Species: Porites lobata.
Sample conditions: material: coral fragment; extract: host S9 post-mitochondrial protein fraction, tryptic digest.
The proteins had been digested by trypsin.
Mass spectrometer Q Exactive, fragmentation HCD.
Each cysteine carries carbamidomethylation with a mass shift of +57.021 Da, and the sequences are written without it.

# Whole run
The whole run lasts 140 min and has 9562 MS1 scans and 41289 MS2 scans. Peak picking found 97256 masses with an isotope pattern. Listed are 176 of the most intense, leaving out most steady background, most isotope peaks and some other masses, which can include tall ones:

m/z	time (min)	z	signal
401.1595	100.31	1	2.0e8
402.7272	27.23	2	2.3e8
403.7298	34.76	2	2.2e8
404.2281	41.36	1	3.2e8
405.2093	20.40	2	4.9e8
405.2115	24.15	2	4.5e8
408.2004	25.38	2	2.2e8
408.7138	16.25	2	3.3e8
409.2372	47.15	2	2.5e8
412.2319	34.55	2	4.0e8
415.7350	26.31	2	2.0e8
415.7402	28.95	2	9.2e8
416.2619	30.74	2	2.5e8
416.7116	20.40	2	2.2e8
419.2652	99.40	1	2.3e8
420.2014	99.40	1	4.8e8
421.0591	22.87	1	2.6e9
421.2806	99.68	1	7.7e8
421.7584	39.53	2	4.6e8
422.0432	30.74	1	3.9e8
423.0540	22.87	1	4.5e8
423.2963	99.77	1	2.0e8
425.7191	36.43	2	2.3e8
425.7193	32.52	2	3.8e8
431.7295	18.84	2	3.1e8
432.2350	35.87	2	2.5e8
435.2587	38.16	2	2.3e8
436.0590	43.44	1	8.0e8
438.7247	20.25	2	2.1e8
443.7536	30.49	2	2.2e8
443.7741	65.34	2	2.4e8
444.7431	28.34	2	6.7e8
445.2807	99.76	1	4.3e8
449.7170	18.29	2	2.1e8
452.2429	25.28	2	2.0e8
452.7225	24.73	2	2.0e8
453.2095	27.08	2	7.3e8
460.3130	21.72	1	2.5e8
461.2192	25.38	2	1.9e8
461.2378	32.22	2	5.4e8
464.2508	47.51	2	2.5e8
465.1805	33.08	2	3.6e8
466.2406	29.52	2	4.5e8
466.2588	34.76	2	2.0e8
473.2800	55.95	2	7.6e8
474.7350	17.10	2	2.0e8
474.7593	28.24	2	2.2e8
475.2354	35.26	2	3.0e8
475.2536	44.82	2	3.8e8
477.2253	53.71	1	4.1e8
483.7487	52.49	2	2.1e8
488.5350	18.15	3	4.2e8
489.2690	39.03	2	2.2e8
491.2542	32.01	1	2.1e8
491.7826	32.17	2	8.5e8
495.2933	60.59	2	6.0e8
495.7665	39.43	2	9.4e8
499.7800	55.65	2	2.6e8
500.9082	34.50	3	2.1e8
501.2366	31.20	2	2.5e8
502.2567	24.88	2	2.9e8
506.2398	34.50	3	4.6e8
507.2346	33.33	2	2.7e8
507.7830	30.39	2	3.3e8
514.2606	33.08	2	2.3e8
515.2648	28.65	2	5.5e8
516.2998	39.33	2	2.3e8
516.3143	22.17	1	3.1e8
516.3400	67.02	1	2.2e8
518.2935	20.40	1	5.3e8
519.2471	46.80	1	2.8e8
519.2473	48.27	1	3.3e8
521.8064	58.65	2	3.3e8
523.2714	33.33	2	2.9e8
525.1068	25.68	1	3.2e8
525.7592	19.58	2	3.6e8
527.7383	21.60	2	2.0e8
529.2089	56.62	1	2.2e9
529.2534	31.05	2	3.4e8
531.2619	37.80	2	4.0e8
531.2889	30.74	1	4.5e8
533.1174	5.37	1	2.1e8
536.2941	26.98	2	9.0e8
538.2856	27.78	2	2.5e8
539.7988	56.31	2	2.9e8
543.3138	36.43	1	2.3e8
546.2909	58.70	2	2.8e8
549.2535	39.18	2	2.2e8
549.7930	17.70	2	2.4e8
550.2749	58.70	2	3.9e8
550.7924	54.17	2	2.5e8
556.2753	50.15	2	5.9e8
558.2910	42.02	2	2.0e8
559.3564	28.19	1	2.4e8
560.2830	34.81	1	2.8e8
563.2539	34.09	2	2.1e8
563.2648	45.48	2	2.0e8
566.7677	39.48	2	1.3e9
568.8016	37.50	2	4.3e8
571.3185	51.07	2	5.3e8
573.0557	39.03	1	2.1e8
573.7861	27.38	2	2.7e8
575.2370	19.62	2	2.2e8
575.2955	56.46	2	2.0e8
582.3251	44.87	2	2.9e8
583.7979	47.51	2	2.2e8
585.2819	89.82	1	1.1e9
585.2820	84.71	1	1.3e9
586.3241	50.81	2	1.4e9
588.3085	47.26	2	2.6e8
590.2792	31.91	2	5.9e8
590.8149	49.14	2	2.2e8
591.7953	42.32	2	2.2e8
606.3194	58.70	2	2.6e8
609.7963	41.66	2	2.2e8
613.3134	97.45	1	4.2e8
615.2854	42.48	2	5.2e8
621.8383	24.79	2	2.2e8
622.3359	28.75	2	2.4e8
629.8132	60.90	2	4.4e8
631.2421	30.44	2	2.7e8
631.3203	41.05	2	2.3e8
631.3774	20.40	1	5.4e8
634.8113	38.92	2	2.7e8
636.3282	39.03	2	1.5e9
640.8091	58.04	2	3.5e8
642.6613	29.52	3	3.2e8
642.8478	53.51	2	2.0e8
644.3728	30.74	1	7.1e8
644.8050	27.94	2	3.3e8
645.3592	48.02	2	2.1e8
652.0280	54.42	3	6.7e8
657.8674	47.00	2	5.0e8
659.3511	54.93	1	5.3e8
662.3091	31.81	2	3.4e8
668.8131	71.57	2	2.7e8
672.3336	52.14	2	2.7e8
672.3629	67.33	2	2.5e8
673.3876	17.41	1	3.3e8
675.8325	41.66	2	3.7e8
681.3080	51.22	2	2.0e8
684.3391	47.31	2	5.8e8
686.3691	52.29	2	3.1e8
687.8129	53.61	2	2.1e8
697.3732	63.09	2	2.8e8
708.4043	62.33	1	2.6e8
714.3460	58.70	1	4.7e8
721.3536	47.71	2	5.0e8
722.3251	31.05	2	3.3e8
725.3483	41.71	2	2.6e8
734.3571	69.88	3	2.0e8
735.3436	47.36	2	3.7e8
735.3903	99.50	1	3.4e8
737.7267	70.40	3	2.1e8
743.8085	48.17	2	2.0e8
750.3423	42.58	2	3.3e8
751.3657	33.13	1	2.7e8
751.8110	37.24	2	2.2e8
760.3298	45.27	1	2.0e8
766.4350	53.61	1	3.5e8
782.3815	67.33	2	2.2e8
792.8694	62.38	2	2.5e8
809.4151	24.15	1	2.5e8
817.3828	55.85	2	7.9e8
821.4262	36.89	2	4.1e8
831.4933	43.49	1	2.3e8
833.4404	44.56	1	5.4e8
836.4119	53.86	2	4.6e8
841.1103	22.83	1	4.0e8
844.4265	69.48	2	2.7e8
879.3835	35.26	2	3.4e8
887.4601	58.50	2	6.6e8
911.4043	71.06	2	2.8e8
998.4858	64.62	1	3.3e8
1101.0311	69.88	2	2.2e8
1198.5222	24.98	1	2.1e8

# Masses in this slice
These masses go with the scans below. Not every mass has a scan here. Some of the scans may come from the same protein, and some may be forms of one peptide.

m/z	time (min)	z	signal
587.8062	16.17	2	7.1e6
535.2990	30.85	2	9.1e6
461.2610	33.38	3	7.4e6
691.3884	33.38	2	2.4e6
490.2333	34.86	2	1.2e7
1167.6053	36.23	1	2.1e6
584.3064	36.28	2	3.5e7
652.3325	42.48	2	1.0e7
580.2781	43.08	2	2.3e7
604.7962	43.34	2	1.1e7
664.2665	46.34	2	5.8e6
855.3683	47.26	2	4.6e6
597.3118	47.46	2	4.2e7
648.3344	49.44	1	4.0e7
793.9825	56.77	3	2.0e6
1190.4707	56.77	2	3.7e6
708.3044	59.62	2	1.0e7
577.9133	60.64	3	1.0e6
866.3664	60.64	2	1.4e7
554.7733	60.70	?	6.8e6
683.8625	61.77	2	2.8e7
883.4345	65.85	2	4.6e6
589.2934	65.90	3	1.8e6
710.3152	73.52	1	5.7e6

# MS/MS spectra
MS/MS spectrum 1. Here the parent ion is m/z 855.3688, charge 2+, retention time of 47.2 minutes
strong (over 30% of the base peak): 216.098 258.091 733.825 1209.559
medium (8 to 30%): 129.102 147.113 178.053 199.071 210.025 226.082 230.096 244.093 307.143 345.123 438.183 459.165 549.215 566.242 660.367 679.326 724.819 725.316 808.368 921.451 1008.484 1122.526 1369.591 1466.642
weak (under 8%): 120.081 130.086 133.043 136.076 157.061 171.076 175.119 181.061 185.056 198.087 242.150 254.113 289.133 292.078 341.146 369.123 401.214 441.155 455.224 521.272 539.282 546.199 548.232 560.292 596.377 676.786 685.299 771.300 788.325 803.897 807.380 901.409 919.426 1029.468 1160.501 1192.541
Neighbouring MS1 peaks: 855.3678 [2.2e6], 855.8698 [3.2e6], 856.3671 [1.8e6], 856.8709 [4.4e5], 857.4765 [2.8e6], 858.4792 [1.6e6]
Proposed peptide: NEPCSNSLELQMCK
How sure: firm, 99%
From: Uncharacterized protein (PLOB_00033633, A0ABN8P0M1)
Identified fragments: 129.102 y1-H2O; 130.086 y1-NH3; 133.043 imm C(cam); 147.113 y1; 216.098 a2; 226.082 b2-H2O; 230.096 PC-CO internal; 242.150 LQ internal; 244.093 b2; 258.091 PC internal; 289.133 y2-H2O; 292.078 MC internal; 307.143 y2; 341.146 b3; 345.123 PCS internal; 438.183 y3; 459.165 PCSN internal; 546.199 PCSNS internal; 548.232 y4-H2O; 549.215 y4-NH3; 566.242 y4; 676.786 y11-NH3^2; 679.326 y5; 685.299 y11^2; 724.819 y12-H2O^2; 725.316 y12-NH3^2; 733.825 y12^2; 808.368 y6; 921.451 y7; 1008.484 y8; 1122.526 y9; 1192.541 y10-NH3; 1209.559 y10; 1369.591 y11; 1466.642 y12

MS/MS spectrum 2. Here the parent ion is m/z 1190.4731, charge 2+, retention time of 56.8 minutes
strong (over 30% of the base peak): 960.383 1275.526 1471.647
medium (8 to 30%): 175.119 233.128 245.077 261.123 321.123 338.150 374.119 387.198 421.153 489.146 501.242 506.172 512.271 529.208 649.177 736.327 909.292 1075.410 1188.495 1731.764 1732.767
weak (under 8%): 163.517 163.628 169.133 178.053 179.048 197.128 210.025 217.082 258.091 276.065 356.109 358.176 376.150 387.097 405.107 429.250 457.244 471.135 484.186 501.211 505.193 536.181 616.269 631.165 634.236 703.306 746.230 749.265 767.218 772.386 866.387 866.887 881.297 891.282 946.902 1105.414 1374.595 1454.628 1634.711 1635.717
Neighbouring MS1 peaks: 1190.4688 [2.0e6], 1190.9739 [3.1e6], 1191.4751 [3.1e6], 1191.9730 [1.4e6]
Proposed peptide: DEEDCPYPVSLDPCSDNPDR
How sure: firm, 99%
From: Uncharacterized protein (PLOB_00033633, A0ABN8P0M1)
Identified fragments: 169.133 PV-CO internal; 175.119 y1; 197.128 PV internal; 217.082 a2; 233.128 PY-CO internal; 245.077 b2; 258.091 CP internal; 261.123 PY internal; 276.065 DC internal; 356.109 b3-H2O; 358.176 PYP internal; 374.119 b3; 387.097 EDC-H2O internal; 387.198 y3; 405.107 EDC internal; 421.153 CPY internal; 457.244 PYPV internal; 471.135 b4-H2O; 489.146 b4; 501.242 y4; 512.271 PVSLD internal; 536.181 DCPY internal; 616.269 y5; 631.165 b5-H2O; 649.177 b5; 703.306 y6; 736.327 y13^2; 746.230 b6; 866.387 y15^2; 866.887 y15^2 13C; 881.297 a7; 891.282 b7-H2O; 909.292 b7; 960.383 y8; 1075.410 y9; 1105.414 b9; 1188.495 y10; 1275.526 y11; 1374.595 y12; 1454.628 y13-NH3; 1471.647 y13; 1634.711 y14; 1635.717 y14 13C; 1731.764 y15; 1732.767 y15 13C

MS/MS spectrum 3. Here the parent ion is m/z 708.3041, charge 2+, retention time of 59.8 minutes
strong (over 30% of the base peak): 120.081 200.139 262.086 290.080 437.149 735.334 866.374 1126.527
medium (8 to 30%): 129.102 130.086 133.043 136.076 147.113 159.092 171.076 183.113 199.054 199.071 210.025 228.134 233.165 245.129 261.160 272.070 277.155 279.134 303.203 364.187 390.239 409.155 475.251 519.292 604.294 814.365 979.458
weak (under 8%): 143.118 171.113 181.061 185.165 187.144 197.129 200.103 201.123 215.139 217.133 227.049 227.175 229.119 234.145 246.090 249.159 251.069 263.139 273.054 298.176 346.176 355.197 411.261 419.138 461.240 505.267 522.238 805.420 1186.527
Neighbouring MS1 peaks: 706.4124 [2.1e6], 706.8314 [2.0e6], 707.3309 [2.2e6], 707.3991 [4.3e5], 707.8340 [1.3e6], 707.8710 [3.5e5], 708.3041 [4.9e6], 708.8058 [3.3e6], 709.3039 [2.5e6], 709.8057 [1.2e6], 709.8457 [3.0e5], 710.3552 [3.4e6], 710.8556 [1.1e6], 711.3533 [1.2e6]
Proposed peptide: CEFIMMEGDGVK
How sure: firm, 99%
From: Uncharacterized protein (PLOB_00033633, A0ABN8P0M1)
Identified fragments: 120.081 imm F; 129.102 y1-H2O; 130.086 y1-NH3; 133.043 a1; 147.113 y1; 233.165 FI-CO internal; 261.160 FI internal; 262.086 a2; 272.070 b2-H2O; 290.080 b2; 303.203 y3; 409.155 a3; 419.138 b3-H2O; 437.149 b3; 475.251 y5; 604.294 y6; 735.334 y7; 866.374 y8; 979.458 y9; 1126.527 y10

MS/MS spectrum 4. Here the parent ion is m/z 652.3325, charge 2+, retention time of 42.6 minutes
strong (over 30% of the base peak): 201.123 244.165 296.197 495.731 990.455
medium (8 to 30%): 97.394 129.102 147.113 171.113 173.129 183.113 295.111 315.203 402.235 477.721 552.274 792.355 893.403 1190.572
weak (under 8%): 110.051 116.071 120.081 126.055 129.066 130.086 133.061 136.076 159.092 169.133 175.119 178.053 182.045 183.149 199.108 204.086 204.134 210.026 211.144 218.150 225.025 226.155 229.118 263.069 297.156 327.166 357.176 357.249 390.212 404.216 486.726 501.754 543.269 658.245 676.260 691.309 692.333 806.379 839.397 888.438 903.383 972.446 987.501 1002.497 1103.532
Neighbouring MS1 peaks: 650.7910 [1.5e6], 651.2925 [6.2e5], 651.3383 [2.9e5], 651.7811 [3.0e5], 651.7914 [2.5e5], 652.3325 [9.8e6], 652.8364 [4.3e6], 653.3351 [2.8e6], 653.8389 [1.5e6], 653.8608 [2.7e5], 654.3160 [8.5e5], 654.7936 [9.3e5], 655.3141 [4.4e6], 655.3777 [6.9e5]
Proposed peptide: ISLPTTCESPAK
How sure: firm, 99%
From: Uncharacterized protein (PLOB_00033633, A0ABN8P0M1)
Identified fragments: 129.102 y1-H2O; 130.086 y1-NH3; 147.113 y1; 171.113 PT-CO internal; 173.129 a2; 183.113 b2-H2O; 183.149 LP-CO internal; 199.108 PT internal; 201.123 b2; 211.144 LP internal; 218.150 y2; 296.197 b3-H2O; 315.203 y3; 402.235 y4; 486.726 y9-H2O^2; 495.731 y9^2; 543.269 y10-H2O^2; 552.274 y10^2; 676.260 PTTCES internal; 691.309 y6; 792.355 y7; 893.403 y8; 972.446 y9-H2O; 990.455 y9; 1103.532 y10; 1190.572 y11

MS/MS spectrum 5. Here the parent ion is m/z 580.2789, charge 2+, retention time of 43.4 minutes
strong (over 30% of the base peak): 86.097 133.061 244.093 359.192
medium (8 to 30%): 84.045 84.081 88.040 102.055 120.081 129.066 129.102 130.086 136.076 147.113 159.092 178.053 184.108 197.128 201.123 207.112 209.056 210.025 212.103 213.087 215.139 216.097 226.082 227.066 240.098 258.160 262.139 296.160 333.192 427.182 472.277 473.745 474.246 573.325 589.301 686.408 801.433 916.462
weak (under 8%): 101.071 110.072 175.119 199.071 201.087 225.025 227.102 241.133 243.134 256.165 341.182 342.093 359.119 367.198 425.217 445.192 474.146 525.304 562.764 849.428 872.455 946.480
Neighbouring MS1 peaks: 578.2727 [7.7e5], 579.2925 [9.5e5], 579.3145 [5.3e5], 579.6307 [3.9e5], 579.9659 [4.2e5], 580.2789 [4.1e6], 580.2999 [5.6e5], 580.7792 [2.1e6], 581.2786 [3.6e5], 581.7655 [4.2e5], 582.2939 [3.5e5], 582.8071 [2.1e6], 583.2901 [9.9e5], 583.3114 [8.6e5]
Proposed peptide: DQDDLTLPDK
How sure: firm, 99%
From: Uncharacterized protein (PLOB_00033633, A0ABN8P0M1)
Identified fragments: 84.045 imm Q-NH3; 84.081 imm K-NH3; 86.097 imm L/I; 88.040 a1; 101.071 imm Q; 129.102 y1-H2O; 130.086 y1-NH3; 147.113 y1; 197.128 LT-H2O internal; 213.087 PD internal; 215.139 LT internal; 216.097 a2; 226.082 b2-H2O; 227.066 b2-NH3; 244.093 b2; 262.139 y2; 341.182 y3-H2O; 342.093 b3-NH3; 359.119 b3; 359.192 y3; 445.192 DDLT internal; 472.277 y4; 474.146 b4; 573.325 y5; 686.408 y6; 801.433 y7; 916.462 y8

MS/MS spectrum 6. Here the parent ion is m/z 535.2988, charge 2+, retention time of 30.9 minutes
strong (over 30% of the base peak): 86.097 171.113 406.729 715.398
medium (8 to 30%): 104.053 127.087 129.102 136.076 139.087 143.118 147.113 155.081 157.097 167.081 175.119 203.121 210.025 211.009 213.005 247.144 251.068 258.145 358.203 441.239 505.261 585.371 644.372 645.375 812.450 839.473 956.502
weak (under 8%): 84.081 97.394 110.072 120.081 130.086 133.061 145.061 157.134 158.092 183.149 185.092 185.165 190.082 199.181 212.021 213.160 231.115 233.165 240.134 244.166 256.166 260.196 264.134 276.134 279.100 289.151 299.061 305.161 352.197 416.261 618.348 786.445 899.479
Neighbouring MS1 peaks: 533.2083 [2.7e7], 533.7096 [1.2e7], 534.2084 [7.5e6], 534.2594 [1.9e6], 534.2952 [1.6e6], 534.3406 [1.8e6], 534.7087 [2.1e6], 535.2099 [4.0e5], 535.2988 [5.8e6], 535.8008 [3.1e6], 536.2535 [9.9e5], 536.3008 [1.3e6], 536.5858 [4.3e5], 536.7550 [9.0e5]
Proposed peptide: IGSPPITQEK
How sure: firm, 99%
From: Chitin-binding type-4 domain-containing protein (PLOB_00045822, A0ABN8N0Q6)
Identified fragments: 84.081 imm K-NH3; 86.097 imm L/I; 129.102 y1-H2O; 130.086 y1-NH3; 143.118 a2; 145.061 GS internal; 147.113 y1; 157.097 SP-CO internal; 167.081 SP-H2O internal; 171.113 b2; 185.092 SP internal; 240.134 b3-H2O; 258.145 b3; 358.203 y6^2; 406.729 y7^2; 441.239 y8-H2O^2; 505.261 y4; 618.348 y5; 715.398 y6; 812.450 y7; 899.479 y8; 956.502 y9

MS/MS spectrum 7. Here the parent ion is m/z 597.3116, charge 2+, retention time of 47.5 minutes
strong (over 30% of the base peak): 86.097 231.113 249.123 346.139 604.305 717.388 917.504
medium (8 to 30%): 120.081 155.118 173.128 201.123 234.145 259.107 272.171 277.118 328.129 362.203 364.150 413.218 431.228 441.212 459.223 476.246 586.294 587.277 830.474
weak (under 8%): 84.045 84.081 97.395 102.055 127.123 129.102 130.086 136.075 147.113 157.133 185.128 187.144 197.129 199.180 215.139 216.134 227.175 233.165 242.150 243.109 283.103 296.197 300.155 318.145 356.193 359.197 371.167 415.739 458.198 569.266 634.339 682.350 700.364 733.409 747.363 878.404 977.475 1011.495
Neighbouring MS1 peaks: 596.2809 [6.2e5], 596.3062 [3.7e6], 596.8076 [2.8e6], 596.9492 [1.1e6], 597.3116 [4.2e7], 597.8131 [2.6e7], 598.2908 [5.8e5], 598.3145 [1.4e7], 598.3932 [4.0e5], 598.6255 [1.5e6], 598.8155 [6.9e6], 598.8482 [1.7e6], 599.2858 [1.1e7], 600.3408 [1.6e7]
Proposed peptide: EFSIIQNGASK
How sure: firm, 99%
From: Uncharacterized protein (PLOB_00033633, A0ABN8P0M1)
Identified fragments: 84.045 imm E-H2O; 84.081 imm K-NH3; 86.097 imm L/I; 102.055 a1; 120.081 imm F; 129.102 y1-H2O; 130.086 y1-NH3; 147.113 y1; 173.128 SI-CO internal; 199.180 II-CO internal; 201.123 SI internal; 216.134 y2-H2O; 227.175 II internal; 234.145 y2; 242.150 IQ internal; 243.109 QN internal; 249.123 a2; 259.107 b2-H2O; 277.118 b2; 346.139 b3-H2O; 356.193 IQN internal; 359.197 y7^2; 362.203 y4; 364.150 b3; 371.167 QNGA internal; 415.739 y8^2; 459.223 b4-H2O; 476.246 y5; 586.294 y6-H2O; 587.277 y6-NH3; 604.305 y6; 700.364 b6-H2O; 717.388 y7; 830.474 y8; 917.504 y9

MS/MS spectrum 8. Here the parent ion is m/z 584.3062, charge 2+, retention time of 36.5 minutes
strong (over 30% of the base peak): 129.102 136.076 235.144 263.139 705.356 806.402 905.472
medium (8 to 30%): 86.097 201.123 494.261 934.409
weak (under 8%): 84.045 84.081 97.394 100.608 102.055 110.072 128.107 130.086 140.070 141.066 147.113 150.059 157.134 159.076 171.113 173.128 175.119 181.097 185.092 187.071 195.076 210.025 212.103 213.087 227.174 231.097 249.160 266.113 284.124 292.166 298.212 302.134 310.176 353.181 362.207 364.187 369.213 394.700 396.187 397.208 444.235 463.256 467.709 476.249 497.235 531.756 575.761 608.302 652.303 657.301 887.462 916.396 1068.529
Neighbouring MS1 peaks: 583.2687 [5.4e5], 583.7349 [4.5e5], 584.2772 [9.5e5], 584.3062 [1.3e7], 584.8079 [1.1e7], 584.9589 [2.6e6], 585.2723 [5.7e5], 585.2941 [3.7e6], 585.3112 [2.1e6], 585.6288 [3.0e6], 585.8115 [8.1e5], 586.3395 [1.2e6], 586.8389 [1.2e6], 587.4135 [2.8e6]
Proposed peptide: VYVTPNPSYK
How sure: firm, 99%
From: Uncharacterized protein (PLOB_00033633, A0ABN8P0M1)
Identified fragments: 84.081 imm K-NH3; 129.102 y1-H2O; 130.086 y1-NH3; 136.076 imm Y; 147.113 y1; 173.128 VT-CO internal; 185.092 PS internal; 201.123 VT internal; 212.103 PN internal; 235.144 a2; 263.139 b2; 292.166 y2-H2O; 310.176 y2; 353.181 y6^2; 362.207 b3; 364.187 YVT internal; 394.700 y7-H2O^2; 396.187 PNPS internal; 397.208 y3; 444.235 y8-H2O^2; 463.256 b4; 476.249 y4-H2O; 494.261 y4; 608.302 y5; 705.356 y6; 806.402 y7; 887.462 y8-H2O; 905.472 y8; 1068.529 y9

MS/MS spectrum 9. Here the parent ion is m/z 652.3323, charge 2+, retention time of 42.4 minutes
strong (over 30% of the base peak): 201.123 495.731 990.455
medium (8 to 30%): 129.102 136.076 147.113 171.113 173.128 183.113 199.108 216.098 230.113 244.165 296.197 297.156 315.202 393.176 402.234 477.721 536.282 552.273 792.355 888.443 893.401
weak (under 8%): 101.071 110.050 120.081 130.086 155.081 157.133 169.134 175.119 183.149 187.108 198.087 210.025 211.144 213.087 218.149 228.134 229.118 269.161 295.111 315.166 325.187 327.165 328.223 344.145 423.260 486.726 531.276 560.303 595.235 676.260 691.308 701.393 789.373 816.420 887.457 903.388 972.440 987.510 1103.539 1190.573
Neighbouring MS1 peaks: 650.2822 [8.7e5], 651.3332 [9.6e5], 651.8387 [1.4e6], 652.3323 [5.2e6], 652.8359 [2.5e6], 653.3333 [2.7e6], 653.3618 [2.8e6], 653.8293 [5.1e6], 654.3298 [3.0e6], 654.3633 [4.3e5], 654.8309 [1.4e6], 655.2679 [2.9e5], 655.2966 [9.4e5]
Same precursor as scan 4 and at about the same time. Shared peaks include that scan's y6, y7, y8, y9, y9^2, y10, y10^2 and y11.
Proposed peptide: ISLPTTCESPAK
How sure: firm, 99%
From: Uncharacterized protein (PLOB_00033633, A0ABN8P0M1)
Identified fragments: 129.102 y1-H2O; 130.086 y1-NH3; 147.113 y1; 171.113 PT-CO internal; 173.128 a2; 183.113 b2-H2O; 183.149 LP-CO internal; 199.108 PT internal; 201.123 b2; 211.144 LP internal; 218.149 y2; 296.197 b3-H2O; 315.202 y3; 402.234 y4; 486.726 y9-H2O^2; 495.731 y9^2; 531.276 y5; 552.273 y10^2; 676.260 PTTCES internal; 691.308 y6; 792.355 y7; 893.401 y8; 972.440 y9-H2O; 990.455 y9; 1103.539 y10; 1190.573 y11

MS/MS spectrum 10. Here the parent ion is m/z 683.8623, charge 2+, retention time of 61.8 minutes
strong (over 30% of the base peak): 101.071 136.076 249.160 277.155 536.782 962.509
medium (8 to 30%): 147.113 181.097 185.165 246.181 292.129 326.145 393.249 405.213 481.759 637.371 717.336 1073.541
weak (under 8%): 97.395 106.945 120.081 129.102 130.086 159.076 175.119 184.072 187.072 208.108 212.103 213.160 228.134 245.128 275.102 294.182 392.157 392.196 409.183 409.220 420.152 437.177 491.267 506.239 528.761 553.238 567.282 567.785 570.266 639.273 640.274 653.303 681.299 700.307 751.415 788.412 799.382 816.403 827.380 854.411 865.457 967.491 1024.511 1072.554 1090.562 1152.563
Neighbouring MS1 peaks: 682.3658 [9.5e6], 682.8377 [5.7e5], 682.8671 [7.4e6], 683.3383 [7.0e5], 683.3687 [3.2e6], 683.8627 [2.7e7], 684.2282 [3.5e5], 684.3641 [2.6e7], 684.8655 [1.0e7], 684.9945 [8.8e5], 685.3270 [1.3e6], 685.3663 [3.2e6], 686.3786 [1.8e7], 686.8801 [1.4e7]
Proposed peptide: IYQPNNPFFVK
How sure: firm, 99%
From: Uncharacterized protein (PLOB_00033633, A0ABN8P0M1)
Identified fragments: 101.071 imm Q; 120.081 imm F; 129.102 y1-H2O; 130.086 y1-NH3; 136.076 imm Y; 147.113 y1; 212.103 PN internal; 245.128 PF internal; 246.181 y2; 249.160 a2; 277.155 b2; 292.129 YQ internal; 326.145 PNN internal; 392.196 PFF internal; 393.249 y3; 405.213 b3; 481.759 y8^2; 491.267 PFFV internal; 506.239 NPFF internal; 570.266 PNNPF internal; 637.371 y5; 717.336 PNNPFF internal; 751.415 y6; 865.457 y7; 962.509 y8; 1073.541 y9-NH3; 1090.562 y9

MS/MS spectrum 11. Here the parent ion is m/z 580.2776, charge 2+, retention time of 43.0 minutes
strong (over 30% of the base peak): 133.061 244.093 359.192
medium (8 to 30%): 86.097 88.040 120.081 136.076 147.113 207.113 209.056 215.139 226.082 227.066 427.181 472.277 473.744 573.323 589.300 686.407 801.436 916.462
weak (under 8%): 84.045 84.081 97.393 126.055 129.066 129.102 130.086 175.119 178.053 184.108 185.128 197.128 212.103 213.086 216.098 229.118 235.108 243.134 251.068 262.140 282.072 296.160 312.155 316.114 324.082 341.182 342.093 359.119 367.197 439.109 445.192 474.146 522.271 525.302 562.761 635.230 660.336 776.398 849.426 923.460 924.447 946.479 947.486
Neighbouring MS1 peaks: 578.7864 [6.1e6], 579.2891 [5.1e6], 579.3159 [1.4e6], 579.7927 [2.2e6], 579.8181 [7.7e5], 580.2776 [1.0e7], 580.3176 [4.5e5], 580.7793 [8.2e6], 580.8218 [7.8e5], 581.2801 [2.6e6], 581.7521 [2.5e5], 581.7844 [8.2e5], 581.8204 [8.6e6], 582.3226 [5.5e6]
The same precursor as scan 5 and at about the same time. The peaks in common include scan 5's y1, y2, y3, y4, y5, y6, y7 and y8.
Proposed peptide: DQDDLTLPDK
How sure: firm, 99%
From: Uncharacterized protein (PLOB_00033633, A0ABN8P0M1)
Identified fragments: 84.045 imm Q-NH3; 84.081 imm K-NH3; 86.097 imm L/I; 88.040 a1; 129.102 y1-H2O; 130.086 y1-NH3; 147.113 y1; 197.128 LT-H2O internal; 213.086 PD internal; 215.139 LT internal; 216.098 a2; 226.082 b2-H2O; 227.066 b2-NH3; 229.118 DL internal; 244.093 b2; 262.140 y2; 341.182 y3-H2O; 342.093 b3-NH3; 359.119 b3; 359.192 y3; 445.192 DDLT internal; 472.277 y4; 474.146 b4; 573.323 y5; 686.407 y6; 801.436 y7; 916.462 y8

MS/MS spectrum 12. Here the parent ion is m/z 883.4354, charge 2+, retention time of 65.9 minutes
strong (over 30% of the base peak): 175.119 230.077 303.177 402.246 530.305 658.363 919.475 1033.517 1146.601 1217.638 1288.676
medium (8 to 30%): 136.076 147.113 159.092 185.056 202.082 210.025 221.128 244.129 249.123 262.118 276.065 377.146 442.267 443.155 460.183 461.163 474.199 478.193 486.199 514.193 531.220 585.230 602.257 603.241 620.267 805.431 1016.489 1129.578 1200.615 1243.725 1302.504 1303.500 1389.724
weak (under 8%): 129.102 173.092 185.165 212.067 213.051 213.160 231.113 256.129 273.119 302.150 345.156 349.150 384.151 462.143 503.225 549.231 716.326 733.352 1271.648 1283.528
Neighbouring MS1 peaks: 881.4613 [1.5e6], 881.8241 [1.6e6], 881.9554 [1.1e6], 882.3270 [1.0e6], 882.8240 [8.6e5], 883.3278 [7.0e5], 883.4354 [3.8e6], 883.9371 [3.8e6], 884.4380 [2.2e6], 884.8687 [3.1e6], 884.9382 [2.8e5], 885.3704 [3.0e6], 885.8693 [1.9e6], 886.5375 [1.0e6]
Proposed peptide: DNFTAALNNFQQVQR
How sure: firm, 99%
From: t-SNARE coiled-coil homology domain-containing protein (PLOB_00027810, A0ABN8NTP0)
Identified fragments: 173.092 TA internal; 175.119 y1; 202.082 a2; 212.067 b2-H2O; 213.051 b2-NH3; 221.128 FT-CO internal; 230.077 b2; 231.113 FT-H2O internal; 244.129 TAA internal; 249.123 FT internal; 262.118 NF internal; 303.177 y2; 349.150 a3; 377.146 b3; 402.246 y3; 460.183 b4-H2O; 461.163 b4-NH3; 478.193 b4; 530.305 y4; 531.220 b5-H2O; 549.231 b5; 602.257 b6-H2O; 603.241 b6-NH3; 620.267 b6; 658.363 y5; 716.326 b7-NH3; 733.352 b7; 805.431 y6; 919.475 y7; 1016.489 y8-NH3; 1033.517 y8; 1129.578 y9-NH3; 1146.601 y9; 1200.615 y10-NH3; 1217.638 y10; 1271.648 y11-NH3; 1288.676 y11; 1389.724 y12

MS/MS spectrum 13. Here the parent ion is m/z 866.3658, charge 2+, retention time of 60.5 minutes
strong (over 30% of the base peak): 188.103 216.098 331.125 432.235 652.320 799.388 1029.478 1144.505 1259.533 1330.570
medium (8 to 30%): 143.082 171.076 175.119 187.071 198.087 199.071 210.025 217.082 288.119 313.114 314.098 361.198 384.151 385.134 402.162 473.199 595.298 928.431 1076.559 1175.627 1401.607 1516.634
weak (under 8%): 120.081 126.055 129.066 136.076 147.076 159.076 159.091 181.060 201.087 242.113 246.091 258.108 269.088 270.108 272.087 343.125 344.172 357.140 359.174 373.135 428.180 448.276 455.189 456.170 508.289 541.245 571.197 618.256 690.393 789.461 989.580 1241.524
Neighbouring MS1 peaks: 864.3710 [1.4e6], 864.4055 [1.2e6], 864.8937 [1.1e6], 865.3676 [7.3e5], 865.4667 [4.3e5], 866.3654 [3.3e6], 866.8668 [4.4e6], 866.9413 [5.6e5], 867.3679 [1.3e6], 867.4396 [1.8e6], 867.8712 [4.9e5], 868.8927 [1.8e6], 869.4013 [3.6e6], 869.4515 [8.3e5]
Proposed peptide: NTDAADDTEFGYAWR
How sure: firm, 99%
From: Uncharacterized protein (PLOB_00033633, A0ABN8P0M1)
Identified fragments: 120.081 imm F; 136.076 imm Y; 143.082 AA internal; 159.076 DA-CO internal; 159.091 imm W; 175.119 y1; 187.071 DA internal; 188.103 a2; 198.087 b2-H2O; 199.071 b2-NH3; 216.098 b2; 217.082 TD internal; 258.108 DAA internal; 270.108 TDA-H2O internal; 288.119 TDA internal; 313.114 b3-H2O; 314.098 b3-NH3; 331.125 b3; 344.172 y2-NH3; 361.198 y2; 373.135 DAAD internal; 384.151 b4-H2O; 385.134 b4-NH3; 402.162 b4; 432.235 y3; 455.189 b5-H2O; 456.170 b5-NH3; 473.199 b5; 571.197 b6-NH3; 595.298 y4; 652.320 y5; 799.388 y6; 928.431 y7; 1029.478 y8; 1144.505 y9; 1241.524 y10-H2O; 1259.533 y10; 1330.570 y11; 1401.607 y12; 1516.634 y13

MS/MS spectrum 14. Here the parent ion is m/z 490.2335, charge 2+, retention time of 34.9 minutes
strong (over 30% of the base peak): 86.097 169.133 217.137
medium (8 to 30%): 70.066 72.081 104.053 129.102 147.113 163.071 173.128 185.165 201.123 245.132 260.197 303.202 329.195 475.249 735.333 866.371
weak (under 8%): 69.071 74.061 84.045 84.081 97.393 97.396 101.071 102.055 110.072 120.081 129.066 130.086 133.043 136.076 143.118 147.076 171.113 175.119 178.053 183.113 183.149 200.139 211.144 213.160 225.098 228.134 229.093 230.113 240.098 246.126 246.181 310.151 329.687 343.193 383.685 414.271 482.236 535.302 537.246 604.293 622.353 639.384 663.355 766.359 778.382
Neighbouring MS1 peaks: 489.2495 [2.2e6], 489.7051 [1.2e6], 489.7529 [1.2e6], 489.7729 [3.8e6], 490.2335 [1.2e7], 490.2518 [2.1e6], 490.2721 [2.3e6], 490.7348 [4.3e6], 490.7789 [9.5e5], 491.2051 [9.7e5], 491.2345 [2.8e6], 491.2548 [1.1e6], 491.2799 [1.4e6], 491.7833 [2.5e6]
Relative to scan 3, this peptide measures about 436.14 Da lighter. The peaks in common include that scan's y1, y3, y5, y6, y7 and y8.
Proposed peptide: IMMEGDGVK
How sure: firm, 99%
From: Uncharacterized protein (PLOB_00033633, A0ABN8P0M1)
Identified fragments: 72.081 imm V; 84.045 imm E-H2O; 84.081 imm K-NH3; 86.097 imm L/I; 102.055 imm E; 104.053 imm M; 129.102 y1-H2O; 130.086 y1-NH3; 147.113 y1; 217.137 a2; 245.132 b2; 246.181 y2; 303.202 y3; 475.249 y5; 604.293 y6; 735.333 y7; 866.371 y8

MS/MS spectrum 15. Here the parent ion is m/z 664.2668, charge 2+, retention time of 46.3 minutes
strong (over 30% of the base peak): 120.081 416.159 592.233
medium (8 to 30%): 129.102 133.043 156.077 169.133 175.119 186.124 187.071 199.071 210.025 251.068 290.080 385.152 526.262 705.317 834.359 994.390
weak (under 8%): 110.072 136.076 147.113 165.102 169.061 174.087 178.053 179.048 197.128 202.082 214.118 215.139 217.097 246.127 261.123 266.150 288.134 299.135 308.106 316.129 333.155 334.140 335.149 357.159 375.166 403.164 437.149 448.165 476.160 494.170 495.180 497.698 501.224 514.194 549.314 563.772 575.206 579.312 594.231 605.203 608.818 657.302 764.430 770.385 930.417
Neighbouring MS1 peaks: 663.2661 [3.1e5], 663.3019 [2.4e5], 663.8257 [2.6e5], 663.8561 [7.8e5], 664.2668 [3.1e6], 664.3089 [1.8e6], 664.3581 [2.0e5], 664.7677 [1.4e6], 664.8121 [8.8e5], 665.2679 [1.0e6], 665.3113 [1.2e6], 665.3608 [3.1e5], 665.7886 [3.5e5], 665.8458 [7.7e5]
Proposed peptide: EGFCELPCCR
How sure: firm, 99%
From: Uncharacterized protein (PLOB_00033633, A0ABN8P0M1)
Identified fragments: 120.081 imm F; 133.043 imm C(cam); 169.061 b2-H2O; 175.119 y1; 187.071 b2; 290.080 CE internal; 308.106 FC internal; 316.129 b3-H2O; 334.140 b3; 335.149 y2; 385.152 CEL-H2O internal; 403.164 CEL internal; 437.149 FCE internal; 476.160 b4-H2O; 494.170 b4; 495.180 y3; 497.698 y7^2; 575.206 y4-NH3; 592.233 y4; 605.203 b5-H2O; 705.317 y5; 834.359 y6; 994.390 y7

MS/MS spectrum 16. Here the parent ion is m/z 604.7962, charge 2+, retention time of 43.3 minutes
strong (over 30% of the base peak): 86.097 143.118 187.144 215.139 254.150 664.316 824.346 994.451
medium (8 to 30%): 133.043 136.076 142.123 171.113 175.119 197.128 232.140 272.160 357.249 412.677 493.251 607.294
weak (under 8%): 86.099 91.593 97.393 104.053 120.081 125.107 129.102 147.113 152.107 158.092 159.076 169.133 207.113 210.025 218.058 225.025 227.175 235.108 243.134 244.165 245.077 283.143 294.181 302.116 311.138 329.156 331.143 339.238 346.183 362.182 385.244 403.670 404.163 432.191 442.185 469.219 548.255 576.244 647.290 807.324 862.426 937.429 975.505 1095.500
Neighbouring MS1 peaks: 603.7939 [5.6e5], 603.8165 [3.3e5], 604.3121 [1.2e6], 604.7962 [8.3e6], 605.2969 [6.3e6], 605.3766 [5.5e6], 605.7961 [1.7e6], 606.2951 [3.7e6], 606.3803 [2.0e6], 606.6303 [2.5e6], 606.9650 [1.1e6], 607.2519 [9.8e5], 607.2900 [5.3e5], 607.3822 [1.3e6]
Proposed peptide: LTGICGNFNGR
How sure: firm, 99%
From: Uncharacterized protein (PLOB_00033633, A0ABN8P0M1)
Identified fragments: 86.097 imm L/I; 120.081 imm F; 133.043 imm C(cam); 143.118 GI-CO internal; 158.092 y1-NH3; 159.076 TG internal; 171.113 GI internal; 175.119 y1; 187.144 a2; 197.128 b2-H2O; 215.139 b2; 218.058 CG internal; 232.140 y2; 244.165 a3; 254.150 b3-H2O; 272.160 b3; 329.156 y3-NH3; 331.143 GIC internal; 346.183 y3; 357.249 a4; 385.244 b4; 404.163 y7-NH3^2; 412.677 y7^2; 432.191 TGIC internal; 469.219 y8^2; 493.251 y4; 548.255 y10^2; 607.294 y5; 647.290 y6-NH3; 664.316 y6; 807.324 y7-NH3; 824.346 y7; 937.429 y8; 994.451 y9; 1095.500 y10

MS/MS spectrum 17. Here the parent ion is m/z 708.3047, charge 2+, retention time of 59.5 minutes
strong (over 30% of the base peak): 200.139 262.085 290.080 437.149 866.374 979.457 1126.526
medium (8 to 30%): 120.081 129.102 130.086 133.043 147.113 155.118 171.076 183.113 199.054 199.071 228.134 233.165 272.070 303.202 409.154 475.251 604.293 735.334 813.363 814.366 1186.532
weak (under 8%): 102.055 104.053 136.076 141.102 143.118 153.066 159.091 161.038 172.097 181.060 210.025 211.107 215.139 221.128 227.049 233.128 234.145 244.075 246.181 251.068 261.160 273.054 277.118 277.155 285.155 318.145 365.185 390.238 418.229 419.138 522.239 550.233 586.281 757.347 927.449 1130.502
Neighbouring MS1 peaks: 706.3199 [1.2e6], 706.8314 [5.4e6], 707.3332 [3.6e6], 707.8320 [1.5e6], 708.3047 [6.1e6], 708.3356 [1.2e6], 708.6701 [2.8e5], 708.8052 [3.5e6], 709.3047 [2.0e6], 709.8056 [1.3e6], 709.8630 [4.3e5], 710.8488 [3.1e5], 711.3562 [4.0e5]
Same precursor as scan 3 and at about the same time. Shared peaks include scan 3's y1, y3, y5, y6, y7, y8, y9 and y10.
Proposed peptide: CEFIMMEGDGVK
How sure: firm, 99%
From: Uncharacterized protein (PLOB_00033633, A0ABN8P0M1)
Identified fragments: 102.055 imm E; 104.053 imm M; 120.081 imm F; 129.102 y1-H2O; 130.086 y1-NH3; 133.043 a1; 147.113 y1; 233.165 FI-CO internal; 246.181 y2; 261.160 FI internal; 262.085 a2; 272.070 b2-H2O; 277.118 EF internal; 290.080 b2; 303.202 y3; 409.154 a3; 418.229 y4; 419.138 b3-H2O; 437.149 b3; 475.251 y5; 522.239 a4; 550.233 b4; 586.281 y6-H2O; 604.293 y6; 735.334 y7; 866.374 y8; 979.457 y9; 1126.526 y10

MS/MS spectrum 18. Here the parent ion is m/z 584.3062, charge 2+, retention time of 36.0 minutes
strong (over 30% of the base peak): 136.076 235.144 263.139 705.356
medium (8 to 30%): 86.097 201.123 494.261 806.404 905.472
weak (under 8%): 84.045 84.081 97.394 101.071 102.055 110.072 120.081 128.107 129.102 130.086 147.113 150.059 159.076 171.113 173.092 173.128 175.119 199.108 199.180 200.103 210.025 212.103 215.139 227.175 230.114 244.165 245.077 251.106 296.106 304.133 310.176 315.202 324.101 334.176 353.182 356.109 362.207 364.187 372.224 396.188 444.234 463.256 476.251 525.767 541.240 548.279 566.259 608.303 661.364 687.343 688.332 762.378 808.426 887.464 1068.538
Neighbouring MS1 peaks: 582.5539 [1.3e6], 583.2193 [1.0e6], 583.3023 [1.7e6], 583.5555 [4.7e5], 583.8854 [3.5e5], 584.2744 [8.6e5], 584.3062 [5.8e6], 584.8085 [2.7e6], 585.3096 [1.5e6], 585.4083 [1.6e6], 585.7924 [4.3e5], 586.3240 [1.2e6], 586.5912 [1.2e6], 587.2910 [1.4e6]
Same precursor as scan 8 and at about the same time. Recurring here: scan 8's y2, y4, y5, y6, y6^2, y7, y8 and y9.
Proposed peptide: VYVTPNPSYK
How sure: firm, 99%
From: Uncharacterized protein (PLOB_00033633, A0ABN8P0M1)
Identified fragments: 84.081 imm K-NH3; 129.102 y1-H2O; 130.086 y1-NH3; 136.076 imm Y; 147.113 y1; 171.113 TP-CO internal; 173.128 VT-CO internal; 199.108 TP internal; 201.123 VT internal; 212.103 PN internal; 235.144 a2; 263.139 b2; 310.176 y2; 353.182 y6^2; 362.207 b3; 364.187 YVT internal; 396.188 PNPS internal; 444.234 y8-H2O^2; 463.256 b4; 476.251 y4-H2O; 494.261 y4; 525.767 y9-H2O^2; 608.303 y5; 687.343 y6-H2O; 688.332 y6-NH3; 705.356 y6; 806.404 y7; 887.464 y8-H2O; 905.472 y8; 1068.538 y9

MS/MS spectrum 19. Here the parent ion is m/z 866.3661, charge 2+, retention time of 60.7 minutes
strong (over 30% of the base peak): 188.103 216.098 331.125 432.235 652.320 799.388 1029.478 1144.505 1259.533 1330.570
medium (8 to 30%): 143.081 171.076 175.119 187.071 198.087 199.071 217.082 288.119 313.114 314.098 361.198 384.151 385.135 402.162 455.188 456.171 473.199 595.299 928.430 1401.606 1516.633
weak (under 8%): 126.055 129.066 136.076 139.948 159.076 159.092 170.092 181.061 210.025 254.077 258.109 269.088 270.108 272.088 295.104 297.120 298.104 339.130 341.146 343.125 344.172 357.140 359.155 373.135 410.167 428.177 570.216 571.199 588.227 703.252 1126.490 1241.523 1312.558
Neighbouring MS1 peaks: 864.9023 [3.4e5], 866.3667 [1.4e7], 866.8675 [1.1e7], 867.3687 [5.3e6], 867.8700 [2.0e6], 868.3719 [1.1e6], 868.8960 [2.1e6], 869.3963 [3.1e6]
The same precursor as scan 13 and at about the same time. Shared peaks include scan 13's y6, y7, y8, y9, y10, y11, y12 and y13.
Proposed peptide: NTDAADDTEFGYAWR
How sure: firm, 99%
From: Uncharacterized protein (PLOB_00033633, A0ABN8P0M1)
Identified fragments: 136.076 imm Y; 143.081 AA internal; 159.076 DA-CO internal; 159.092 imm W; 175.119 y1; 187.071 DA internal; 188.103 a2; 198.087 b2-H2O; 199.071 b2-NH3; 216.098 b2; 217.082 TD internal; 258.109 DAA internal; 270.108 TDA-H2O internal; 288.119 TDA internal; 313.114 b3-H2O; 314.098 b3-NH3; 331.125 b3; 344.172 y2-NH3; 359.155 TDAA internal; 361.198 y2; 373.135 DAAD internal; 384.151 b4-H2O; 385.135 b4-NH3; 402.162 b4; 432.235 y3; 455.188 b5-H2O; 456.171 b5-NH3; 473.199 b5; 570.216 b6-H2O; 571.199 b6-NH3; 588.227 b6; 595.299 y4; 652.320 y5; 703.252 b7; 799.388 y6; 928.430 y7; 1029.478 y8; 1126.490 y9-H2O; 1144.505 y9; 1241.523 y10-H2O; 1259.533 y10; 1312.558 y11-H2O; 1330.570 y11; 1401.606 y12; 1516.633 y13

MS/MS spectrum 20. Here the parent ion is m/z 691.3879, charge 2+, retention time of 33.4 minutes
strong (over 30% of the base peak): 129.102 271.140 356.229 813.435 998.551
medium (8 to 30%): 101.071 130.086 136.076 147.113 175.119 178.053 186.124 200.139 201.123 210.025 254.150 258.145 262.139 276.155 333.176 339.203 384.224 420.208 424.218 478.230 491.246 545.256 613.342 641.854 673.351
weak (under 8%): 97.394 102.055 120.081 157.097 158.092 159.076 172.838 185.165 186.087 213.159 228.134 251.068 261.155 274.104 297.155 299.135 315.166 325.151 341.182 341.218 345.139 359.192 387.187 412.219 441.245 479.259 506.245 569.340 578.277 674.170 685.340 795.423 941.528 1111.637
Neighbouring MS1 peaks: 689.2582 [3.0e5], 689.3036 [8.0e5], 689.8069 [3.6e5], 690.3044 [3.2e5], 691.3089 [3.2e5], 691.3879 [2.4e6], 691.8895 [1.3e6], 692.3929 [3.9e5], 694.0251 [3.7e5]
Proposed peptide: VGNIGKPPITEEK
How sure: firm, 99%
From: Chitin-binding type-4 domain-containing protein (PLOB_00045822, A0ABN8N0Q6)
Identified fragments: 102.055 imm E; 129.102 a2; 130.086 y1-NH3; 147.113 y1; 157.097 b2; 186.124 GK internal; 200.139 NI-CO internal; 228.134 NI internal; 258.145 y2-H2O; 271.140 b3; 276.155 y2; 356.229 a4; 384.224 b4; 387.187 y3-H2O; 424.218 b5-NH3; 441.245 b5; 506.245 y4; 569.340 b6; 613.342 y11^2; 641.854 y12^2; 795.423 y7-H2O; 813.435 y7; 941.528 y8; 998.551 y9; 1111.637 y10

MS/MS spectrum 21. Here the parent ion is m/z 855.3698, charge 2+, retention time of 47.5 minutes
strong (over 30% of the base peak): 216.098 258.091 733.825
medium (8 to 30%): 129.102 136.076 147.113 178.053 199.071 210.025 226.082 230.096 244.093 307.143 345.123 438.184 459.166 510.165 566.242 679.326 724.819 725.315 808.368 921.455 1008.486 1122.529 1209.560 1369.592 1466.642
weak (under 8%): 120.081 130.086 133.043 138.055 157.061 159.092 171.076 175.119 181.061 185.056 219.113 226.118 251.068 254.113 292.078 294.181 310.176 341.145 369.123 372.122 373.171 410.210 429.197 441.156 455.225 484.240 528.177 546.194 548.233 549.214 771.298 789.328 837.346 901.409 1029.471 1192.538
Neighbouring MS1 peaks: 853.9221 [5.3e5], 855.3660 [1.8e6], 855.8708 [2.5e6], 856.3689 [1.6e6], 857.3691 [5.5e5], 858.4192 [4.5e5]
Same precursor as scan 1 and at about the same time. The peaks in common include scan 1's y6, y7, y8, y9, y10, y11, y12 and y12^2.
Proposed peptide: NEPCSNSLELQMCK
How sure: firm, 99%
From: Uncharacterized protein (PLOB_00033633, A0ABN8P0M1)
Identified fragments: 129.102 y1-H2O; 130.086 y1-NH3; 133.043 imm C(cam); 147.113 y1; 216.098 a2; 226.082 b2-H2O; 230.096 PC-CO internal; 244.093 b2; 258.091 PC internal; 292.078 MC internal; 307.143 y2; 341.145 b3; 345.123 PCS internal; 438.184 y3; 459.166 PCSN internal; 546.194 PCSNS internal; 548.233 y4-H2O; 549.214 y4-NH3; 566.242 y4; 679.326 y5; 724.819 y12-H2O^2; 725.315 y12-NH3^2; 733.825 y12^2; 808.368 y6; 921.455 y7; 1008.486 y8; 1122.529 y9; 1192.538 y10-NH3; 1209.560 y10; 1369.592 y11; 1466.642 y12

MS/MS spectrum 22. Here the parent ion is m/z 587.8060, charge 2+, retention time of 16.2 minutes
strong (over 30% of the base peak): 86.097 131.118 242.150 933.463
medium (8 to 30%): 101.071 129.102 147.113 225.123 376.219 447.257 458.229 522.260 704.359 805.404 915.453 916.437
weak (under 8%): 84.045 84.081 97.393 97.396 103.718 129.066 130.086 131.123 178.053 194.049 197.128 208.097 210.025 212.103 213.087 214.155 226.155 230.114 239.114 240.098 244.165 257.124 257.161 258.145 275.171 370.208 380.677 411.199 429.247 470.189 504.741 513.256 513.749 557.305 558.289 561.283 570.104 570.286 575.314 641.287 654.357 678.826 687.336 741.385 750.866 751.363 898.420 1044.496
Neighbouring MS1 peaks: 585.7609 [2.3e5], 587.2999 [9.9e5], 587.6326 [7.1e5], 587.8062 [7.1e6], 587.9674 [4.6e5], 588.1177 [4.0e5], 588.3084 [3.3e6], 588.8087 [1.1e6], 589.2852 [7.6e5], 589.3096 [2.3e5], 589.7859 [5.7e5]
Proposed peptide: LQQTEQATQK
How sure: firm, 99%
From: t-SNARE coiled-coil homology domain-containing protein (PLOB_00027810, A0ABN8NTP0)
Identified fragments: 84.045 imm E-H2O; 84.081 imm K-NH3; 86.097 imm L/I; 101.071 imm Q; 129.102 y1-H2O; 130.086 y1-NH3; 147.113 y1; 212.103 QT-H2O internal; 214.155 a2; 225.123 b2-NH3; 230.114 QT internal; 242.150 b2; 257.124 QQ internal; 257.161 y2-H2O; 258.145 y2-NH3; 275.171 y2; 370.208 b3; 376.219 y3; 429.247 y4-H2O; 447.257 y4; 458.229 y8-H2O^2; 522.260 y9-H2O^2; 557.305 y5-H2O; 558.289 y5-NH3; 575.314 y5; 687.336 y6-NH3; 704.359 y6; 805.404 y7; 915.453 y8-H2O; 916.437 y8-NH3; 933.463 y8; 1044.496 y9-NH3

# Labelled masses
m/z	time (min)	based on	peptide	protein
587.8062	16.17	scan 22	LQQTEQATQK	t-SNARE coiled-coil homology domain-containing protein (A0ABN8NTP0)
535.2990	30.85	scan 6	IGSPPITQEK	Chitin-binding type-4 domain-containing protein (A0ABN8N0Q6)
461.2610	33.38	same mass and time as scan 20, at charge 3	VGNIGKPPITEEK	Chitin-binding type-4 domain-containing protein (A0ABN8N0Q6)
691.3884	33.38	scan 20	VGNIGKPPITEEK	Chitin-binding type-4 domain-containing protein (A0ABN8N0Q6)
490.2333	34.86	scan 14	IMMEGDGVK	Uncharacterized protein (A0ABN8P0M1)
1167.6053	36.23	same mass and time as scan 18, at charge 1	VYVTPNPSYK	Uncharacterized protein (A0ABN8P0M1)
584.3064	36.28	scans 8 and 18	VYVTPNPSYK	Uncharacterized protein (A0ABN8P0M1)
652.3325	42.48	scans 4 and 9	ISLPTTCESPAK	Uncharacterized protein (A0ABN8P0M1)
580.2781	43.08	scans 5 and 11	DQDDLTLPDK	Uncharacterized protein (A0ABN8P0M1)
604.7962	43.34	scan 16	LTGICGNFNGR	Uncharacterized protein (A0ABN8P0M1)
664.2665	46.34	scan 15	EGFCELPCCR	Uncharacterized protein (A0ABN8P0M1)
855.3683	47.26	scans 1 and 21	NEPCSNSLELQMCK	Uncharacterized protein (A0ABN8P0M1)
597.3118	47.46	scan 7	EFSIIQNGASK	Uncharacterized protein (A0ABN8P0M1)
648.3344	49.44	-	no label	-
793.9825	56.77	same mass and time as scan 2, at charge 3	DEEDCPYPVSLDPCSDNPDR	Uncharacterized protein (A0ABN8P0M1)
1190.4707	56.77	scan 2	DEEDCPYPVSLDPCSDNPDR	Uncharacterized protein (A0ABN8P0M1)
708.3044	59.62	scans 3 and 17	CEFIMMEGDGVK	Uncharacterized protein (A0ABN8P0M1)
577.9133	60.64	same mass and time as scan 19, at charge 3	NTDAADDTEFGYAWR	Uncharacterized protein (A0ABN8P0M1)
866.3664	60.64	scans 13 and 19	NTDAADDTEFGYAWR	Uncharacterized protein (A0ABN8P0M1)
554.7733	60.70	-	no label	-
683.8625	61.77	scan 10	IYQPNNPFFVK	Uncharacterized protein (A0ABN8P0M1)
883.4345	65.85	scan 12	DNFTAALNNFQQVQR	t-SNARE coiled-coil homology domain-containing protein (A0ABN8NTP0)
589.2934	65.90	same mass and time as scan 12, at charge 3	DNFTAALNNFQQVQR	t-SNARE coiled-coil homology domain-containing protein (A0ABN8NTP0)
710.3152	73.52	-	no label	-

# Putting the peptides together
- Scans 1, 2, 3, 4, 5, 7, 8, 9, 10, 11, 13, 14, 15, 16, 17, 18, 19 and 21: 12 peptides of Uncharacterized protein (PLOB_00033633, A0ABN8P0M1). These scans cover residues 1278-1289, 1294-1307, 1326-1336, 1367-1377, 1388-1397, 1402-1457, 1529-1538 and 1550-1561 of its 3130 residues.
- Scans 6 and 20: 2 peptides of Chitin-binding type-4 domain-containing protein (PLOB_00045822, A0ABN8N0Q6). These scans cover residues 118-130 and 472-481 of its 626 residues.
- Scans 12 and 22: 2 peptides of t-SNARE coiled-coil homology domain-containing protein (PLOB_00027810, A0ABN8NTP0). These scans cover residues 62-71 and 106-120 of its 271 residues.